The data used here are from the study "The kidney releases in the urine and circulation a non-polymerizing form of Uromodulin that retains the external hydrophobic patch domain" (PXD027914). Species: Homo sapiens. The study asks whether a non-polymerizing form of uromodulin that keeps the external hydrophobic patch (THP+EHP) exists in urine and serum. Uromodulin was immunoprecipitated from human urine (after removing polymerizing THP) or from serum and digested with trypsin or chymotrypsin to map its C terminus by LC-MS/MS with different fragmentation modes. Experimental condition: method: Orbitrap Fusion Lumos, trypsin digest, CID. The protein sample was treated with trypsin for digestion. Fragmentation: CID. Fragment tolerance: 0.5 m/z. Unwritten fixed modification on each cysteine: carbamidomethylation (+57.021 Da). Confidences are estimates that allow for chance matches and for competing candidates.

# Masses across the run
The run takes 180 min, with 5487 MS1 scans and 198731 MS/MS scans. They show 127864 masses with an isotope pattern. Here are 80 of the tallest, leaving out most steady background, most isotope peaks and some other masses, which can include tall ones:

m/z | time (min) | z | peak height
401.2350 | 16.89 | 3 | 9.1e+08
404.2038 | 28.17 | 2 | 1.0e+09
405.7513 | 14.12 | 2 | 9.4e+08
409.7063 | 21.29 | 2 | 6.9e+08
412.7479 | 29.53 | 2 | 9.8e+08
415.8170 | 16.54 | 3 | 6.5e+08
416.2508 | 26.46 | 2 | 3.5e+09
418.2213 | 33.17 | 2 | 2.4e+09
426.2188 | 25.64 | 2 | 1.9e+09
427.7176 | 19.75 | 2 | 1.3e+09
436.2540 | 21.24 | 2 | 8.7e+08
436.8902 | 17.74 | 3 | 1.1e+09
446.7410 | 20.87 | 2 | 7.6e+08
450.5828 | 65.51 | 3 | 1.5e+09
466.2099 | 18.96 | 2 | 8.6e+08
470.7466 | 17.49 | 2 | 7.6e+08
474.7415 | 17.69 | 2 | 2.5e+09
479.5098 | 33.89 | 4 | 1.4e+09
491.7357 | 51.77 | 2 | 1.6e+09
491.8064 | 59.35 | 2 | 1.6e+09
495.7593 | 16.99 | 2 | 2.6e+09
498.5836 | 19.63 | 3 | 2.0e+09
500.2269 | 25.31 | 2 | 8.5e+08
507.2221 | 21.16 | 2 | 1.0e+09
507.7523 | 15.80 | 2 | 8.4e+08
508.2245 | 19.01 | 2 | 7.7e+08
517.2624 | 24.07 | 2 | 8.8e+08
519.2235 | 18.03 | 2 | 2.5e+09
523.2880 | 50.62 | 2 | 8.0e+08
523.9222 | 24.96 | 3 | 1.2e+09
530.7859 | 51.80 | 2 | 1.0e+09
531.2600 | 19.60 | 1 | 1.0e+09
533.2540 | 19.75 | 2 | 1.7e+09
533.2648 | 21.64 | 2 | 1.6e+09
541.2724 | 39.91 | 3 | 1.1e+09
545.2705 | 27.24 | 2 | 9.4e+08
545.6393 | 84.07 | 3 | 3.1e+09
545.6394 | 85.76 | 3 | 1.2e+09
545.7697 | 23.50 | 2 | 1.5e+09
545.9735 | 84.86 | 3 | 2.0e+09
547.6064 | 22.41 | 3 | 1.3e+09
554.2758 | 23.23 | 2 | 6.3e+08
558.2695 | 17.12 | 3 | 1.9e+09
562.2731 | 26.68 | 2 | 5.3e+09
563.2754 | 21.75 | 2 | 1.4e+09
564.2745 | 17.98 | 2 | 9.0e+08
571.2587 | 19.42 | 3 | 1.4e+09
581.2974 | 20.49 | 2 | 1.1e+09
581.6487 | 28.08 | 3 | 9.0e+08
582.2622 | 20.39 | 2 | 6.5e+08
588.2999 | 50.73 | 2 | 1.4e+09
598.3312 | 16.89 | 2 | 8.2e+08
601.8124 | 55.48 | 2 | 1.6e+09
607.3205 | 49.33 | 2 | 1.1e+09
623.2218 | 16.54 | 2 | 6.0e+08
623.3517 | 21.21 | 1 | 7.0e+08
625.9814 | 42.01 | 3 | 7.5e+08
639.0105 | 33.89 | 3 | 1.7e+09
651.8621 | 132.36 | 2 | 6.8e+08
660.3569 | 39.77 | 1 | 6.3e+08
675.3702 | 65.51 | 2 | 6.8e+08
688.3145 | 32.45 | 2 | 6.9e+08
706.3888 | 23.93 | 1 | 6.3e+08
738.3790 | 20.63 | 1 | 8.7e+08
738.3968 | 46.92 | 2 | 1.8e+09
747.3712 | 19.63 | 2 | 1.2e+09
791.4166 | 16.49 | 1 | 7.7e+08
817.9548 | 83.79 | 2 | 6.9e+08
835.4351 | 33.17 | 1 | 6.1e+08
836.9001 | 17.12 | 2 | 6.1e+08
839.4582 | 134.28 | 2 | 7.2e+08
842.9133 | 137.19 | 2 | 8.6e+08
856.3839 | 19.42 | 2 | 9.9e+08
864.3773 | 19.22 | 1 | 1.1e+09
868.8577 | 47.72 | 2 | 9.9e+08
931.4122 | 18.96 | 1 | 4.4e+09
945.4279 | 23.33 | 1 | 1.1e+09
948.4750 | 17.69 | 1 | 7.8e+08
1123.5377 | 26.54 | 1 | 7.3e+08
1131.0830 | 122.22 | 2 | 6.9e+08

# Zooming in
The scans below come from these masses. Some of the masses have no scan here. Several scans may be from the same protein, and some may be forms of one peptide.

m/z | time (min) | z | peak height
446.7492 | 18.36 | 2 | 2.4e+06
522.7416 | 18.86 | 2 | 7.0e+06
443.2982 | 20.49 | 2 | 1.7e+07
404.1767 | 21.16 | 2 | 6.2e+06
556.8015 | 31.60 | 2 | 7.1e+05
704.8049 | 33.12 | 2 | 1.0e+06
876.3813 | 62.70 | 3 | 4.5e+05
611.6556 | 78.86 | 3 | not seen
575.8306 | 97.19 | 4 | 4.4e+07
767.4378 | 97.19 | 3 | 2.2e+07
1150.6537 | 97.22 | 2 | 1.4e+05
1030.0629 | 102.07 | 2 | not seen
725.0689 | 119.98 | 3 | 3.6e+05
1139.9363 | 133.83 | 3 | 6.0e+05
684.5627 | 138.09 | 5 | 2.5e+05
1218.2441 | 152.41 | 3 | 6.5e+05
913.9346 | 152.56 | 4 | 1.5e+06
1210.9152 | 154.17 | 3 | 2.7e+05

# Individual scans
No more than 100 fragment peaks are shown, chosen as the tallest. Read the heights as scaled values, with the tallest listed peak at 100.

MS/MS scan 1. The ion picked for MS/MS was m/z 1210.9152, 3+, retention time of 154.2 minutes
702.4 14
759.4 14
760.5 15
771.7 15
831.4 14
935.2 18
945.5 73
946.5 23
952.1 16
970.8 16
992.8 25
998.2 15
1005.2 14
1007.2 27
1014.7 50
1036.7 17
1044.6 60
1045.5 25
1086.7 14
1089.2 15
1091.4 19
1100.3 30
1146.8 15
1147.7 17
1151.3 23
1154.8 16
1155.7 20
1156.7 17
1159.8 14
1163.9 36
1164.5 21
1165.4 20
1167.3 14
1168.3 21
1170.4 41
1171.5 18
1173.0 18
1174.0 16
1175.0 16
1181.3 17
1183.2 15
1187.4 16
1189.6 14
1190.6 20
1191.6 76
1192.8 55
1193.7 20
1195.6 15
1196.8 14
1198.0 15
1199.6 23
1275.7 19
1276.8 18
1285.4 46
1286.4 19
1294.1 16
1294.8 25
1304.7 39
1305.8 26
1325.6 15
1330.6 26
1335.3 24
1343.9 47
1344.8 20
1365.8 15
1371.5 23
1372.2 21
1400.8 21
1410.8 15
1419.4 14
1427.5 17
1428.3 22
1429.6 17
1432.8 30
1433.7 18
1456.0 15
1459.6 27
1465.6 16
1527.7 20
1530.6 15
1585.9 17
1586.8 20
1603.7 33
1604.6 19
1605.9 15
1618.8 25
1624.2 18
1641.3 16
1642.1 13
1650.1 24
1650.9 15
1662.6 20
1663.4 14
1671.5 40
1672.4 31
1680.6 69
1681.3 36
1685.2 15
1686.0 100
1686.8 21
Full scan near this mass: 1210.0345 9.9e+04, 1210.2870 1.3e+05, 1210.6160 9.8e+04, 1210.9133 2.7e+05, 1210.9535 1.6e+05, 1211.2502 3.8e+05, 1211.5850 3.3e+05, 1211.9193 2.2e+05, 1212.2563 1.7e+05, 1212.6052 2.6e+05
Assignments:
1191.6 y10
945.5 y8
1680.6 b30²⁺
1044.6 y9
1192.8 y10+i
1014.7 y17²⁺
1343.9 b24²⁺
1671.5 b30-H2O²⁺
1304.7 y11
1163.9 b21²⁺
1603.7 b15
1100.3 b20²⁺
1432.8 y12
1459.6 b13
1007.2 b19²⁺
1330.6 b12
1305.8 y11+i
1618.8 y13
1045.5 y9+i
1151.3 y20²⁺
946.5 y8+i
1400.8 b25²⁺
1604.6 b15+i
1433.7 y12+i
1294.1 b23²⁺
1086.7 y19²⁺
702.4 y6
831.4 y7
What it could be:
#1 YLCGAHSDGQLQEGSPIQAWQLFVNEESTIPR [99%]

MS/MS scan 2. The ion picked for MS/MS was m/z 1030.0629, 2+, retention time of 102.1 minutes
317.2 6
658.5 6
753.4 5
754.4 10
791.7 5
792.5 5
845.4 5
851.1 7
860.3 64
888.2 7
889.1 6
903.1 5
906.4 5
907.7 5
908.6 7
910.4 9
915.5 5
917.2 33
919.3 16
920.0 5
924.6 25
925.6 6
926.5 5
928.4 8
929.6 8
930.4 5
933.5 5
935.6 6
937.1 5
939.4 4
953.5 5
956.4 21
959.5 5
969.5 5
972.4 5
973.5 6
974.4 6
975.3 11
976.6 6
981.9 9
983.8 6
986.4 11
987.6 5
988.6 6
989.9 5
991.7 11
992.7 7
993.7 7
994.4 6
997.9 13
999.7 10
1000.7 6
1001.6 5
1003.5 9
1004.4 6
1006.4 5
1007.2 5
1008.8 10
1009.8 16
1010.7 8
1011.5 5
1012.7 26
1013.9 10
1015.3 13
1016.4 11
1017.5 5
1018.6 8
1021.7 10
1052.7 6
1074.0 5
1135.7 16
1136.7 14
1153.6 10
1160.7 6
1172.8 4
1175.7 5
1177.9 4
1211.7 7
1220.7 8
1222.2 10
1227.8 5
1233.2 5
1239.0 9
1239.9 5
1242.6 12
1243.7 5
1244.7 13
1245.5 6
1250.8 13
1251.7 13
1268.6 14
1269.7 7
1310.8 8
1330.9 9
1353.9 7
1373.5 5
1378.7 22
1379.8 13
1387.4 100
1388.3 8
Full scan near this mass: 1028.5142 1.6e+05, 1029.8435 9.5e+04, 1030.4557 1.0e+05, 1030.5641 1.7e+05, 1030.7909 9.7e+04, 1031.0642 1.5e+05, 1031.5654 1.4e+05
Assignments:
860.3 y16²⁺
917.2 y17²⁺
924.6 b8
1378.7 y13
1135.7 y11
1136.7 y11+i
1250.8 y12
1379.8 y13+i
991.7 y9
992.7 y9+i
658.5 y6
925.6 b8+i
792.5 b7-NH3
906.4 b8-H2O
791.7 b7-H2O
907.7 b8-NH3
What it could be:
#1 LLNPQDKDGSFSVVITGLR [99%]

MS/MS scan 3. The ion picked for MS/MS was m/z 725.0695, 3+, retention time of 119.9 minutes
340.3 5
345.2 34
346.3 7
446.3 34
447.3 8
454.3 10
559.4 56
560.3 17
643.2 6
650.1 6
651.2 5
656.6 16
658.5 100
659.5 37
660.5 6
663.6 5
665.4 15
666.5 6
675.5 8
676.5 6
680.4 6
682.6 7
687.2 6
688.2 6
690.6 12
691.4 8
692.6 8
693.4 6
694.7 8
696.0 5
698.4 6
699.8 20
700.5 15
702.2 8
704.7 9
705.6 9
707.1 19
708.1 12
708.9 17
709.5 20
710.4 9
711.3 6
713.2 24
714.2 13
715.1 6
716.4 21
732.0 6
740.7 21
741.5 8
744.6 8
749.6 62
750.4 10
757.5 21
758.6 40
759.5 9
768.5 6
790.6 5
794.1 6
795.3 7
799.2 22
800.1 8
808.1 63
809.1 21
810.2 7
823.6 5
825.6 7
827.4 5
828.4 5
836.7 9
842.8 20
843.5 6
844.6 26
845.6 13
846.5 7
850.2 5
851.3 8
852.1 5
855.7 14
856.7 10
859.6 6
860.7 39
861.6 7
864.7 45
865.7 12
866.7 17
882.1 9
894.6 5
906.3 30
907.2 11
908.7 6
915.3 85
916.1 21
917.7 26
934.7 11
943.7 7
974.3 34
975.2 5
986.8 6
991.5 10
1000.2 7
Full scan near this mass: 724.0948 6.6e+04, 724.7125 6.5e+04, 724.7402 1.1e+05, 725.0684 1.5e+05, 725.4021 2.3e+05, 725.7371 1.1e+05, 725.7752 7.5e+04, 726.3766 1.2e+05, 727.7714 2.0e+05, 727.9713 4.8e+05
Relative to scan 2, this peptide measures about 114.08 Da heavier. Shared peaks include scan 2's y6, y9, y16²⁺ and y17²⁺.
Assignments:
658.5 y6
915.3 b17²⁺
808.1 b15²⁺
749.6 b14-H2O²⁺
559.4 y5
864.7 b16²⁺
758.6 b14²⁺
860.7 y16²⁺
659.5 y6+i
446.3 y4
345.2 y3
974.3 y18²⁺
917.7 y17²⁺
844.6 y8
757.5 y7
708.9 b13²⁺
560.3 y5+i
665.4 b12²⁺
855.7 b16-H2O²⁺
845.6 y8+i
454.3 b4
991.5 y9
447.3 y4+i
680.4 b6
340.3 b3
What it could be:
#1 ILLNPQ[Deamidated]DKDGSFSVVITGLR [80%]
#2 ILLN[Deamidated]PQDKDGSFSVVITGLR [10%]
The doubt is over which residue is modified.

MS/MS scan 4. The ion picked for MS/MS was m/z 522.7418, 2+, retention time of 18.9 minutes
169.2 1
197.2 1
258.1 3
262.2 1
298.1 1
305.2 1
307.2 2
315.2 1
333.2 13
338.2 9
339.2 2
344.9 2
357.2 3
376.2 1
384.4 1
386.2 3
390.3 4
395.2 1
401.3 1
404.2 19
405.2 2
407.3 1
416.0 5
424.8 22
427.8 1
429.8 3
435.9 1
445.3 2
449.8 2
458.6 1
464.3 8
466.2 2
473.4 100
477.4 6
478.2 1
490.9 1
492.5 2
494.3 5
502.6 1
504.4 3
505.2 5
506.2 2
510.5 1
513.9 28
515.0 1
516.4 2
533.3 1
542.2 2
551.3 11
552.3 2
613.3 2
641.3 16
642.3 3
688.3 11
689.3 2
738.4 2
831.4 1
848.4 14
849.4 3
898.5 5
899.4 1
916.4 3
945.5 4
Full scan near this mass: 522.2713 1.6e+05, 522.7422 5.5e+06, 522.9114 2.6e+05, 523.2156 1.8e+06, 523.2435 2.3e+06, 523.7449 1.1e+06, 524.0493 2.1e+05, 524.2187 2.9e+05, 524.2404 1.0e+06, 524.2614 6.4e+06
Assignments:
473.4 y7²⁺
513.9 p-H2O²⁺
424.8 y6²⁺
404.2 y3
641.3 b5
848.4 y6
688.3 y5
551.3 y4
898.5 b7
494.3 b4
945.5 y7
357.2 b3
642.3 b5+i
386.2 y3-H2O
849.4 y6+i
405.2 y3+i
689.3 y5+i
449.8 b7²⁺
552.3 y4+i
899.4 b7+i
What it could be:
#1 VPCHFPCK [99%]

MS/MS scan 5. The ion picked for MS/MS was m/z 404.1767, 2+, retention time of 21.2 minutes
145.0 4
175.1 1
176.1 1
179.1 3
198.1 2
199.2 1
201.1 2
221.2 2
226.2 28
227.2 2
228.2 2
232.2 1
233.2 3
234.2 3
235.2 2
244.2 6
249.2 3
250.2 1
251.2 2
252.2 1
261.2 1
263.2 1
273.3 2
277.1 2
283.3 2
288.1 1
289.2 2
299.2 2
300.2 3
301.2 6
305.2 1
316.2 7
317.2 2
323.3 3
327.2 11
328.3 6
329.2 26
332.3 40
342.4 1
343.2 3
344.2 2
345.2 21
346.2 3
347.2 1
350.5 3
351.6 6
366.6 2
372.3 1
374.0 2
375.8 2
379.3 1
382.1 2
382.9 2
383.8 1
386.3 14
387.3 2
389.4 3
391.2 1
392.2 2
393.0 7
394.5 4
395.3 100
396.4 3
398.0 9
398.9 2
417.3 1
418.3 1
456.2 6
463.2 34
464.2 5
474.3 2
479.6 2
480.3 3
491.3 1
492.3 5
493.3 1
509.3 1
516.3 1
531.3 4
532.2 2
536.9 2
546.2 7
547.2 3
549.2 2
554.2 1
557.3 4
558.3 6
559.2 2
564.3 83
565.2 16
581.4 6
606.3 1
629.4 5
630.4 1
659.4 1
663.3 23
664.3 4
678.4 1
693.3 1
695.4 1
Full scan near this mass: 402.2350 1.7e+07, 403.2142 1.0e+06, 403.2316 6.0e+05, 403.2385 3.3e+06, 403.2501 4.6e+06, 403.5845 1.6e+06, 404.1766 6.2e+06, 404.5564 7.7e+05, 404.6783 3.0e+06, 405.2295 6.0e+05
Assignments:
395.3 p-H2O²⁺
564.3 y4
332.3 y5²⁺
463.2 y3
226.2 b3-H2O
663.3 y5
345.2 b4
565.2 y4+i
327.2 b4-H2O
316.2 y2
546.2 y4-H2O
244.2 b3
464.2 y3+i
629.4 b6
492.3 b5
145.0 b2
664.3 y5+i
179.1 y1
547.2 y4-H2O+i
474.3 b5-H2O
630.4 b6+i
493.3 b5+i
What it could be:
#1 GSVTFHC [99%]

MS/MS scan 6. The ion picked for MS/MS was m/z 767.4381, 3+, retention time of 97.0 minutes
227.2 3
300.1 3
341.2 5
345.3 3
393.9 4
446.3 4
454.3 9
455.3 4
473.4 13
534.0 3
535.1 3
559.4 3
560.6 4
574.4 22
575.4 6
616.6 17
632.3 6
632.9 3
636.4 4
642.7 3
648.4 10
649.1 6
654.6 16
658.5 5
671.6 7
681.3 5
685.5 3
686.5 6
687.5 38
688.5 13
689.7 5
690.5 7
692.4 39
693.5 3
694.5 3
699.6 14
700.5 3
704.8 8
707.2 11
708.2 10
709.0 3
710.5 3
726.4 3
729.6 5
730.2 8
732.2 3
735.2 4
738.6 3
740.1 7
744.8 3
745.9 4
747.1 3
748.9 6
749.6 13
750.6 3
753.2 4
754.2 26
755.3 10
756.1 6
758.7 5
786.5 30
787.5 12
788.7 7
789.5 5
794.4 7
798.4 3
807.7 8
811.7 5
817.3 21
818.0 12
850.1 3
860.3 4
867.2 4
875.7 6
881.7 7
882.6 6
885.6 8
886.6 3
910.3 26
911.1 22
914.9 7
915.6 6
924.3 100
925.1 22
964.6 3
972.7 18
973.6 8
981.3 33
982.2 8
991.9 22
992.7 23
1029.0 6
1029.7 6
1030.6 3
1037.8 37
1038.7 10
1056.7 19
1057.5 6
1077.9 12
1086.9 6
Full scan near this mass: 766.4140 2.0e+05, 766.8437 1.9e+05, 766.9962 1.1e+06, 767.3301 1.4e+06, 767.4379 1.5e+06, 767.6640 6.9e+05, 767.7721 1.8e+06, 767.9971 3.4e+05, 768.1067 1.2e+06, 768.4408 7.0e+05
Assignments:
924.3 y17²⁺
692.4 y19³⁺
687.5 y6
1037.8 y19²⁺
981.3 y18²⁺
786.5 y7
754.2 y14²⁺
574.4 y5
972.7 y9
616.6 y17³⁺
654.6 y18³⁺
699.6 b13-H2O²⁺
473.4 y4
688.5 y6+i
787.5 y7+i
1077.9 b20²⁺
454.3 b4
885.6 y8
973.6 y9+i
794.4 b7
575.4 y5+i
455.3 b4+i
227.2 b2
886.6 y8+i
What it could be:
#1 ILLNPQDKDGSFSVVITGLRK [99%]

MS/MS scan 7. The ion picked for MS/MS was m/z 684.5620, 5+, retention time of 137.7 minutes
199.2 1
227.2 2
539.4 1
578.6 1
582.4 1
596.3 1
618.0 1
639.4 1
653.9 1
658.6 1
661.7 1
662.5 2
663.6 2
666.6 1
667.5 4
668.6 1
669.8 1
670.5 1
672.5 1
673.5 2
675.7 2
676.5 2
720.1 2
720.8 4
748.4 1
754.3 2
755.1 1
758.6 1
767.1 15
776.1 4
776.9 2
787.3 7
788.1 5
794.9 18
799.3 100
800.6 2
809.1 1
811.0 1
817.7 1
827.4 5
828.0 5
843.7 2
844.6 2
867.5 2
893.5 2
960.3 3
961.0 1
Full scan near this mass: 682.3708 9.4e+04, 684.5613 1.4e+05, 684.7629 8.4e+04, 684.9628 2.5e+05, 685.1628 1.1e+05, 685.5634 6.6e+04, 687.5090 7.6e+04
Assignments:
776.1 y21³⁺
What it could be:
#1 IIEGEPN[Deamidated]LKVPGN[Deamidated]VTAVLGETLKVPCHFPCK [65%]
#2 anything else [35%]

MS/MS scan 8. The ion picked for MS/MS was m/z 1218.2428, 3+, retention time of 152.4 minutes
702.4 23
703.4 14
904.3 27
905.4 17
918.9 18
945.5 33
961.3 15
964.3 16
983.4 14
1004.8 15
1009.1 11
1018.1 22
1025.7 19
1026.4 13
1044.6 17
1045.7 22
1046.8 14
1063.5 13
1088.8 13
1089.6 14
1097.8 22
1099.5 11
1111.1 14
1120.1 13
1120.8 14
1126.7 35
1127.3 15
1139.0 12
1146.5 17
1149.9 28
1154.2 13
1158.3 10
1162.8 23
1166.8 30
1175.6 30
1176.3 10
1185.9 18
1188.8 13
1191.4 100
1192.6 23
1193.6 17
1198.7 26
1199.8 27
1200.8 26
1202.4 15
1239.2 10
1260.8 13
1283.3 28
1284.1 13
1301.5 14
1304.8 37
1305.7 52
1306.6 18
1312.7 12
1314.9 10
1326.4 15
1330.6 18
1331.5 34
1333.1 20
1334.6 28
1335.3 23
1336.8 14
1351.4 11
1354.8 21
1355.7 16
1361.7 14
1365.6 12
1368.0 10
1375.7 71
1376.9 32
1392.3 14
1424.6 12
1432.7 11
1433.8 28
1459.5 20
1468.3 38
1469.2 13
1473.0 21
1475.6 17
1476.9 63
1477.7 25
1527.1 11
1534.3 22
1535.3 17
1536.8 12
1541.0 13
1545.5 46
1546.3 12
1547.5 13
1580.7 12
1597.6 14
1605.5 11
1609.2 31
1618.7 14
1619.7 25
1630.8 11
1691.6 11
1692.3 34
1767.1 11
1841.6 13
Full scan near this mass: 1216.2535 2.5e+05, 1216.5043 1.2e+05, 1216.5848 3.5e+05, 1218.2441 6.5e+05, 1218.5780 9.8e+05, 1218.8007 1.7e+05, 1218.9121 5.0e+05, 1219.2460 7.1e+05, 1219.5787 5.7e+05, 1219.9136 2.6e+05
Assignments: nothing assigned
What it could be: unidentified

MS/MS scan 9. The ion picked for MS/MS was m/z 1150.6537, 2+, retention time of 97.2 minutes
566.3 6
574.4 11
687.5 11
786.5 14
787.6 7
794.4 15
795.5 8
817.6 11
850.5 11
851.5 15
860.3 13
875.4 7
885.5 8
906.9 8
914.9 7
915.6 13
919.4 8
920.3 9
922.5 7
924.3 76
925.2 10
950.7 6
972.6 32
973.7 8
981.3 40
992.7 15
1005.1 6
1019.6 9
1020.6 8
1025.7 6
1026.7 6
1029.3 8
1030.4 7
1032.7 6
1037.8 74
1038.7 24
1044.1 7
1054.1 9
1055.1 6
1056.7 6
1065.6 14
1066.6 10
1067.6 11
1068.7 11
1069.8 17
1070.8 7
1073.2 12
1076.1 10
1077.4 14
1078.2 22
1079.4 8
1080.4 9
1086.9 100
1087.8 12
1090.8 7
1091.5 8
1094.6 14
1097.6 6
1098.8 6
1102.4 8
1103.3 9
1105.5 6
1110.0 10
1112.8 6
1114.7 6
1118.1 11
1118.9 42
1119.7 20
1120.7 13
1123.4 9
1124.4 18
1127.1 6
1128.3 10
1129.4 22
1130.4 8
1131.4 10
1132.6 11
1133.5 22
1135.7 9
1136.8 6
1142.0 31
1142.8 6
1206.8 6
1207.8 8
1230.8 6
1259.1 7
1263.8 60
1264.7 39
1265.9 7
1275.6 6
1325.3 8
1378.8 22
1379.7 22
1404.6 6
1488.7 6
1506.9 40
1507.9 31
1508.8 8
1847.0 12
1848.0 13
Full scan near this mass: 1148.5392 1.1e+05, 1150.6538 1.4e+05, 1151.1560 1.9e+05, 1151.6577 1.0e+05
Same neutral mass as scan 6, in a different charge state and at about the same time. The peaks in common include scan 6's y5, y6, y7, y8, y9, y17²⁺, y18²⁺ and y19²⁺.
Assignments:
924.3 y17²⁺
1037.8 y19²⁺
1263.8 y12
1506.9 y14
981.3 y18²⁺
1264.7 y12+i
972.6 y9
1142.0 p-H2O²⁺
1507.9 y14+i
1378.8 y13
1379.7 y13+i
1119.7 y10
794.4 b7
786.5 y7
1094.6 b10
1120.7 y10+i
1848.0 y17+i
1847.0 y17
574.4 y5
687.5 y6
1019.6 b9-H2O
973.7 y9+i
795.5 b7+i
885.5 y8
787.6 y7+i
922.5 b8
1206.8 y11
What it could be:
#1 ILLNPQDKDGSFSVVITGLRK [99%]

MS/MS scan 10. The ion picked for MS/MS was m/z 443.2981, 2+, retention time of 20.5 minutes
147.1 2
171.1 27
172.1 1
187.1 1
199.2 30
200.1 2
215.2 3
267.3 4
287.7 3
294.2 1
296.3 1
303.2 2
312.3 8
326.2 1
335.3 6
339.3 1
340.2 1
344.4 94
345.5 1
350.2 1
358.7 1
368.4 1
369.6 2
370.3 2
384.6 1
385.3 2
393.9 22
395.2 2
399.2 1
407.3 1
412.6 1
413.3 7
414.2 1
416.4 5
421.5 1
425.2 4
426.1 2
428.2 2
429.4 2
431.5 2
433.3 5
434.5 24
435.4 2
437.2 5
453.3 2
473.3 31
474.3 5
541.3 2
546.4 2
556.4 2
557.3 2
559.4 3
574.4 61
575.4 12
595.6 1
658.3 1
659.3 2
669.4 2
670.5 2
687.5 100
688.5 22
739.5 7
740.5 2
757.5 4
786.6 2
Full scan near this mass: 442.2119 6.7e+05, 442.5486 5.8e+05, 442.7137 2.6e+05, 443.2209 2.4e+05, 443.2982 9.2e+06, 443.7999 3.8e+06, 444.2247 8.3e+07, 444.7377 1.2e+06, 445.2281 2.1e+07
Relative to scan 6, the neutral mass is about 1414.71 Da lighter. Recurring here: scan 6's y4, y5, y6 and y7.
Assignments:
687.5 y6
344.4 y6²⁺
574.4 y5
473.3 y4
199.2 b2
171.1 a2
434.5 p-H2O²⁺
688.5 y6+i
393.9 y7²⁺
575.4 y5+i
312.3 b3
739.5 b7
413.3 b4
416.4 y3
474.3 y4+i
287.7 y5²⁺
395.2 b4-H2O
786.6 y7
670.5 y6-NH3
556.4 y5-H2O
303.2 y2
740.5 b7+i
414.2 b4+i
What it could be:
#1 VVITGLRK [99%]

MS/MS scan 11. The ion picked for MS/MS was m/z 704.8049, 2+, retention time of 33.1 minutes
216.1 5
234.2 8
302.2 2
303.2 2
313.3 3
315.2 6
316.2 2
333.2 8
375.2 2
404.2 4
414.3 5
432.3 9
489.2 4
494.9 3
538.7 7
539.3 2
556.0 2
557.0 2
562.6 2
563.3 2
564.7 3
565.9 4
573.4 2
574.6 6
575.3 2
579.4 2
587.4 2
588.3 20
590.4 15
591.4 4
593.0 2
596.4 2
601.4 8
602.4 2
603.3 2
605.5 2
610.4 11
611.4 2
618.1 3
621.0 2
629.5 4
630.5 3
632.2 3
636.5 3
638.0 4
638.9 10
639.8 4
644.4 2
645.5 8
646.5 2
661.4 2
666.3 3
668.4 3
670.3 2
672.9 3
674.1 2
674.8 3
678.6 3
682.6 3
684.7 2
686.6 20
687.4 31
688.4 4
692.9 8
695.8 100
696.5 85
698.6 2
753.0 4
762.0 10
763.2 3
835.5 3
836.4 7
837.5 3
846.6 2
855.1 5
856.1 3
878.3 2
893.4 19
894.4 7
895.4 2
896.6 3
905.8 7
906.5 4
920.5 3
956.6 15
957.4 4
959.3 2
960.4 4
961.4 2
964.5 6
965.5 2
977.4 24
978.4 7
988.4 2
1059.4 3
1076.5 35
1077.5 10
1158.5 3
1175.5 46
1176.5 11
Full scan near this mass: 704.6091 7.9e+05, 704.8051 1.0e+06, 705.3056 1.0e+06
Assignments:
695.8 p-H2O²⁺
1175.5 b11
1076.5 b10
977.4 b9
1077.5 b10+i
432.3 y4
333.2 y3
234.2 y2
978.4 b9+i
315.2 y3-H2O
414.3 y4-H2O
489.2 b5
960.4 b9-NH3
920.5 y8
1059.4 b10-NH3
1158.5 b11-NH3
603.3 b6
303.2 b3
878.3 b8
575.3 a6
959.3 b9-H2O
961.4 b9-NH3+i
What it could be:
#1 QSSGENCDVVVNT [99%]

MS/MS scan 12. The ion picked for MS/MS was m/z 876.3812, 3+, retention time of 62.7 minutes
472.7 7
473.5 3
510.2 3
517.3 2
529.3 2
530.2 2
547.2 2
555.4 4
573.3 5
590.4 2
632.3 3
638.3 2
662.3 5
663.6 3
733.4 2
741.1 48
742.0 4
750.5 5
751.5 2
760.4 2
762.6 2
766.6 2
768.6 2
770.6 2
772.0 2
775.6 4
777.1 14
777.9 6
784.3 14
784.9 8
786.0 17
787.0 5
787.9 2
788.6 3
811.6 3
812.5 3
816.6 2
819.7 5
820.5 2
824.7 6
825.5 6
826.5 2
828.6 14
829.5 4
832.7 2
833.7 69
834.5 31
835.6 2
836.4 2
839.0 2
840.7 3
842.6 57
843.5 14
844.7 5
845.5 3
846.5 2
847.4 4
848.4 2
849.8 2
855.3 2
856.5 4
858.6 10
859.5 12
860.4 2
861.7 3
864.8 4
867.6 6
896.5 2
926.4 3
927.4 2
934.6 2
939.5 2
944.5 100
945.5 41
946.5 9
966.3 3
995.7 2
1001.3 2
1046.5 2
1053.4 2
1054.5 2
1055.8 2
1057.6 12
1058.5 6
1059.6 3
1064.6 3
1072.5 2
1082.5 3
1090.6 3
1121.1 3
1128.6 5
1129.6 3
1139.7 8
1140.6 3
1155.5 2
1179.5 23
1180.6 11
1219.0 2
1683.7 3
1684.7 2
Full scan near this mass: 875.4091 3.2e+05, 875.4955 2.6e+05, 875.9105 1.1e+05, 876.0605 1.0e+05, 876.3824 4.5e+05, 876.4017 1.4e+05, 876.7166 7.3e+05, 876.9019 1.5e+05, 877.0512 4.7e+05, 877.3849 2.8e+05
Assignments:
944.5 y9
833.7 b13-H2O²⁺
842.6 b13²⁺
945.5 y9+i
786.0 b12²⁺
777.1 b12-H2O²⁺
1057.6 y10
1139.7 y20²⁺
1058.5 y10+i
1128.6 y11
750.5 b11²⁺
847.4 y8
1683.7 b13
1129.6 y11+i
632.3 y6
510.2 b3
848.4 y8+i
638.3 b4
1684.7 b13+i
995.7 y18²⁺
What it could be:
#1 YWCKWN[Deamidated]NTGCQALPSQDEGPSK [70%]
#2 YWCKWNN[Deamidated]TGCQALPSQDEGPSK [25%]
The doubt is over which residue is modified.

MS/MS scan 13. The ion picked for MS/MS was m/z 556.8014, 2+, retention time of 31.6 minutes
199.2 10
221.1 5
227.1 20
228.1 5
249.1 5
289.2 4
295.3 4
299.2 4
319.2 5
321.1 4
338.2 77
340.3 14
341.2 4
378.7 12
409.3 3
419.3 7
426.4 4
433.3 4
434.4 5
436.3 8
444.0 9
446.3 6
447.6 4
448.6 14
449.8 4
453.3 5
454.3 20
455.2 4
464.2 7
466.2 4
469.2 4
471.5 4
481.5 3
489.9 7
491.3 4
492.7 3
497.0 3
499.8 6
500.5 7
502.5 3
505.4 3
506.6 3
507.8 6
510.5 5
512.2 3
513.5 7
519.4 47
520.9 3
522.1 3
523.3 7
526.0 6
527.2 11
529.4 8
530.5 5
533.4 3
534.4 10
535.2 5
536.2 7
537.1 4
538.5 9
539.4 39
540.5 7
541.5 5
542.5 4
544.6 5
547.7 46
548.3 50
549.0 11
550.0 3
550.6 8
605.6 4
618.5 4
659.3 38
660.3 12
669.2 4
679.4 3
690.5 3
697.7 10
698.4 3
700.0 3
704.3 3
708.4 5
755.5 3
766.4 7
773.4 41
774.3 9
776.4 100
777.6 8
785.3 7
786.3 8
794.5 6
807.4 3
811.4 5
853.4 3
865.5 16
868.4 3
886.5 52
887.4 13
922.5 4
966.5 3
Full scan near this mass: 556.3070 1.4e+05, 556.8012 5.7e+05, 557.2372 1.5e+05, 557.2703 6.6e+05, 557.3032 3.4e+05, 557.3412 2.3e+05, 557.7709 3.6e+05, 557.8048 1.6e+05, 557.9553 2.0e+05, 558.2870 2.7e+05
Relative to scan 6, the neutral mass is about 1187.70 Da lighter. Shared peaks include scan 6's b2, b4 and b7. Shifted by that mass, divided by the ion's charge: scan 6's y19²⁺ to 444.0 (y8²⁺ here).
Assignments:
776.4 b7-H2O
886.5 y8
548.3 p-H2O²⁺
519.4 b9²⁺
773.4 y7
659.3 y6
227.1 b2
454.3 b4
340.3 b3
887.4 y8+i
660.3 y6+i
199.2 a2
534.4 b5-NH3
774.3 y7+i
444.0 y8²⁺
436.3 b4-H2O
777.6 b7-H2O+i
794.5 b7
319.2 y3
922.5 b8
455.2 b4+i
426.4 a4
868.4 y8-H2O
679.4 b6
533.4 b5-H2O
What it could be:
#1 ILLNPQDKDG [99%]

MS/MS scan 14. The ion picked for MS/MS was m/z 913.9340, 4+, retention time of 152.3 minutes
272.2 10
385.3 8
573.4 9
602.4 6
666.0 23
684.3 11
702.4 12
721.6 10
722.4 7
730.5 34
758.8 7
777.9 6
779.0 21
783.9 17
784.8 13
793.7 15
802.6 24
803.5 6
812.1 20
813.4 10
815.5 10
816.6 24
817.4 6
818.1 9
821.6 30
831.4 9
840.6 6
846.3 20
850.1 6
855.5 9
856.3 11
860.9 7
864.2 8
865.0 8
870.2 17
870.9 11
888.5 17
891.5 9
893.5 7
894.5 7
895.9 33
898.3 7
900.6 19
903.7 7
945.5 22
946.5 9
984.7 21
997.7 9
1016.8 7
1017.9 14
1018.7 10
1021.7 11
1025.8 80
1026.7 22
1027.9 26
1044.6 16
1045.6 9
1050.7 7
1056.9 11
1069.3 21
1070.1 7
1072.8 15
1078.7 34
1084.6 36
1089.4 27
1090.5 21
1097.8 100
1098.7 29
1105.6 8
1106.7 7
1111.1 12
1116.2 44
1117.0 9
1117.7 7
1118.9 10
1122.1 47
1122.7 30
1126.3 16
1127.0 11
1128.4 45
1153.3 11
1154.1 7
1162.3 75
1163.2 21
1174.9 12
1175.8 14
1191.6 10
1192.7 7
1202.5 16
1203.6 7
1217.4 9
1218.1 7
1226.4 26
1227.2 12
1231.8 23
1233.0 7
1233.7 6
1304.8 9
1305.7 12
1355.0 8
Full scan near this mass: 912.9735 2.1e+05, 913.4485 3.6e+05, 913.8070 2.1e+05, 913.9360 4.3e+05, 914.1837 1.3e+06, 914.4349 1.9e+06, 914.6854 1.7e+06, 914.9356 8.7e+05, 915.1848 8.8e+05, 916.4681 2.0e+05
Assignments: nothing assigned
What it could be: no peptide assigned

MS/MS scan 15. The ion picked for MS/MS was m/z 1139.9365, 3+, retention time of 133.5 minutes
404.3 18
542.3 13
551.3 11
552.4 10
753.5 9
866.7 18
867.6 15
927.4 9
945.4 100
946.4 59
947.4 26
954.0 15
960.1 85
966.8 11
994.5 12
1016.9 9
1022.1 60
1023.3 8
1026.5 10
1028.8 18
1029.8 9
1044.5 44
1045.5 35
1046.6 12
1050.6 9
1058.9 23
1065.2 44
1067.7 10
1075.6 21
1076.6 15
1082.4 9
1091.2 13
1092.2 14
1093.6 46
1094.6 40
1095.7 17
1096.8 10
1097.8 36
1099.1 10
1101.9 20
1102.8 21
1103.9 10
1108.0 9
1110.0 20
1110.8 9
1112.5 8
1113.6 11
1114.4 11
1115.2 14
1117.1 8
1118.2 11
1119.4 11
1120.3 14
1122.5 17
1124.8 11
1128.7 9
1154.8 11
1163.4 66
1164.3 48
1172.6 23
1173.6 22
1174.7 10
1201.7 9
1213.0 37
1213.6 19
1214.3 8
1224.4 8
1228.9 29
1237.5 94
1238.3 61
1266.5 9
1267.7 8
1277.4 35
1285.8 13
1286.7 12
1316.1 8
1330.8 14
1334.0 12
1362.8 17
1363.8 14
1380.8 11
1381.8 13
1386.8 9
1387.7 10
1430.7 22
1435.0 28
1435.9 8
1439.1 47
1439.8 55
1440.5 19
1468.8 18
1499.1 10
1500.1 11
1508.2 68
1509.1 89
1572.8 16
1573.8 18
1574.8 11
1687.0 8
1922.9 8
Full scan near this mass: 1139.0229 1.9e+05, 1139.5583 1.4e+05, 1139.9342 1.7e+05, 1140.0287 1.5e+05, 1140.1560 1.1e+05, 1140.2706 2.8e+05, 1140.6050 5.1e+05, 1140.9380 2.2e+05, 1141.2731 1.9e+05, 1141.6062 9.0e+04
Compared with scan 4, this peptide measures about 2373.32 Da heavier. Shared peaks include that scan's y3, y4 and y7.
Assignments:
945.4 y7
1237.5 b24²⁺
1508.2 b28²⁺
1163.4 y21²⁺
946.4 y7+i
1439.1 y26²⁺
1093.6 b10
1044.5 y8
1094.6 b10+i
1213.0 y22²⁺
1045.5 y8+i
1172.6 y9
1075.6 b10-H2O
1573.8 y13+i
1028.8 y18²⁺
404.3 y3
1362.8 b13
1572.8 y13
1076.6 b10-H2O+i
1363.8 b13+i
1285.8 y10 or b25²⁺
542.3 b5
994.5 b9
551.3 y4
1026.5 y8-H2O
753.5 b7
1016.9 b20²⁺
927.4 y7-H2O or y25³⁺
1386.8 y11
What it could be:
#1 IIEGEPNLKVPGN[Deamidated]VTAVLGETLKVPCHFPCK [90%]

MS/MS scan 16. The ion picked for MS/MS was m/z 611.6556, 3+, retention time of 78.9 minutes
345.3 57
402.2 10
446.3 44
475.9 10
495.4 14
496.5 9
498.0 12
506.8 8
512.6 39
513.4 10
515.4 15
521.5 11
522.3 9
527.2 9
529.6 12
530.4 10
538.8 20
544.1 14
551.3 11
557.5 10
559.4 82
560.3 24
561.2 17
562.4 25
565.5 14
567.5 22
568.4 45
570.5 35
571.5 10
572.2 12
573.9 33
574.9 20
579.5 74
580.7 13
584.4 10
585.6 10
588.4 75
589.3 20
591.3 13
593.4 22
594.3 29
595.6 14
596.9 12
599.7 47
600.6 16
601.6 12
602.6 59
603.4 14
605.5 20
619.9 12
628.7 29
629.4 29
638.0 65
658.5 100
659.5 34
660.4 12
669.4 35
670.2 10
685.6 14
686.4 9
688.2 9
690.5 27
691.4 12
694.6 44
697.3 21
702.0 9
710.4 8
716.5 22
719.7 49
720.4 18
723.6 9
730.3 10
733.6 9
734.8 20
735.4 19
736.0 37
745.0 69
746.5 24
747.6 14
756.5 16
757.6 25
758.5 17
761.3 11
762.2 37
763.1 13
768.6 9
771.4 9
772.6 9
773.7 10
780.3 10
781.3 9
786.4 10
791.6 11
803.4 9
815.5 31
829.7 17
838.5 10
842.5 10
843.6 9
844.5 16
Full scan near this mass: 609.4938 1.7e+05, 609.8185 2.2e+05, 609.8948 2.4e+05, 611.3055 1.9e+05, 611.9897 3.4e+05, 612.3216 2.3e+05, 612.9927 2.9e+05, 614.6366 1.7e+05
Assignments:
658.5 y6
559.4 y5
588.4 b11²⁺
745.0 b14²⁺
638.0 b12²⁺
345.3 y3
568.4 y11²⁺
694.6 b13²⁺
446.3 y4
659.5 y6+i
573.9 y16³⁺
757.6 y7
560.3 y5+i
538.8 b10²⁺
844.5 y8
495.4 b9²⁺
842.5 b8
What it could be:
#1 NPQDKDGSFSVVITGLR [99%]

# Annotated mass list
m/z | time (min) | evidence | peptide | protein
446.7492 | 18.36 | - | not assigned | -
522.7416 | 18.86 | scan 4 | VPCHFPCK | PIGR
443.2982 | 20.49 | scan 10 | VVITGLRK | PIGR
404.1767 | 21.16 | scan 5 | GSVTFHC | PIGR
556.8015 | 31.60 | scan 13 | ILLNPQDKDG | PIGR
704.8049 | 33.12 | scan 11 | QSSGENCDVVVNT | PIGR
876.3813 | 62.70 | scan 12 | YWCKWN[Deamidated]NTGCQALPSQDEGPSK (site uncertain) | PIGR
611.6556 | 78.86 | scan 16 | NPQDKDGSFSVVITGLR | PIGR
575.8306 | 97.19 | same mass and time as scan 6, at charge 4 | ILLNPQDKDGSFSVVITGLRK | PIGR
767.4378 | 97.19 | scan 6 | ILLNPQDKDGSFSVVITGLRK | PIGR
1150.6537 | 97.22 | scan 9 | ILLNPQDKDGSFSVVITGLRK | PIGR
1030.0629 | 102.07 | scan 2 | LLNPQDKDGSFSVVITGLR | PIGR
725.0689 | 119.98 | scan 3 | ILLNPQ[Deamidated]DKDGSFSVVITGLR (site uncertain) | PIGR
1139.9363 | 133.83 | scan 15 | IIEGEPNLKVPGN[Deamidated]VTAVLGETLKVPCHFPCK | PIGR
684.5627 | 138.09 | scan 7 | IIEGEPN[Deamidated]LKVPGN[Deamidated]VTAVLGETLKVPCHFPCK (uncertain) | PIGR, if the peptide is right
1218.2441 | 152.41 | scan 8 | not assigned | -
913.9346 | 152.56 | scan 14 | not assigned | -
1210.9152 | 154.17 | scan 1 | YLCGAHSDGQLQEGSPIQAWQLFVNEESTIPR | PIGR

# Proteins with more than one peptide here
- Scans 1, 2, 3, 4, 5, 6, 9, 10, 11, 12, 13, 15 and 16: 12 peptides of Polymeric immunoglobulin receptor (PIGR, P01833). These scans cover residues 251-257, 273-285, 297-317, 323-354, 457-487 and 494-515 of its 764 residues. Scan 7 may belong here too.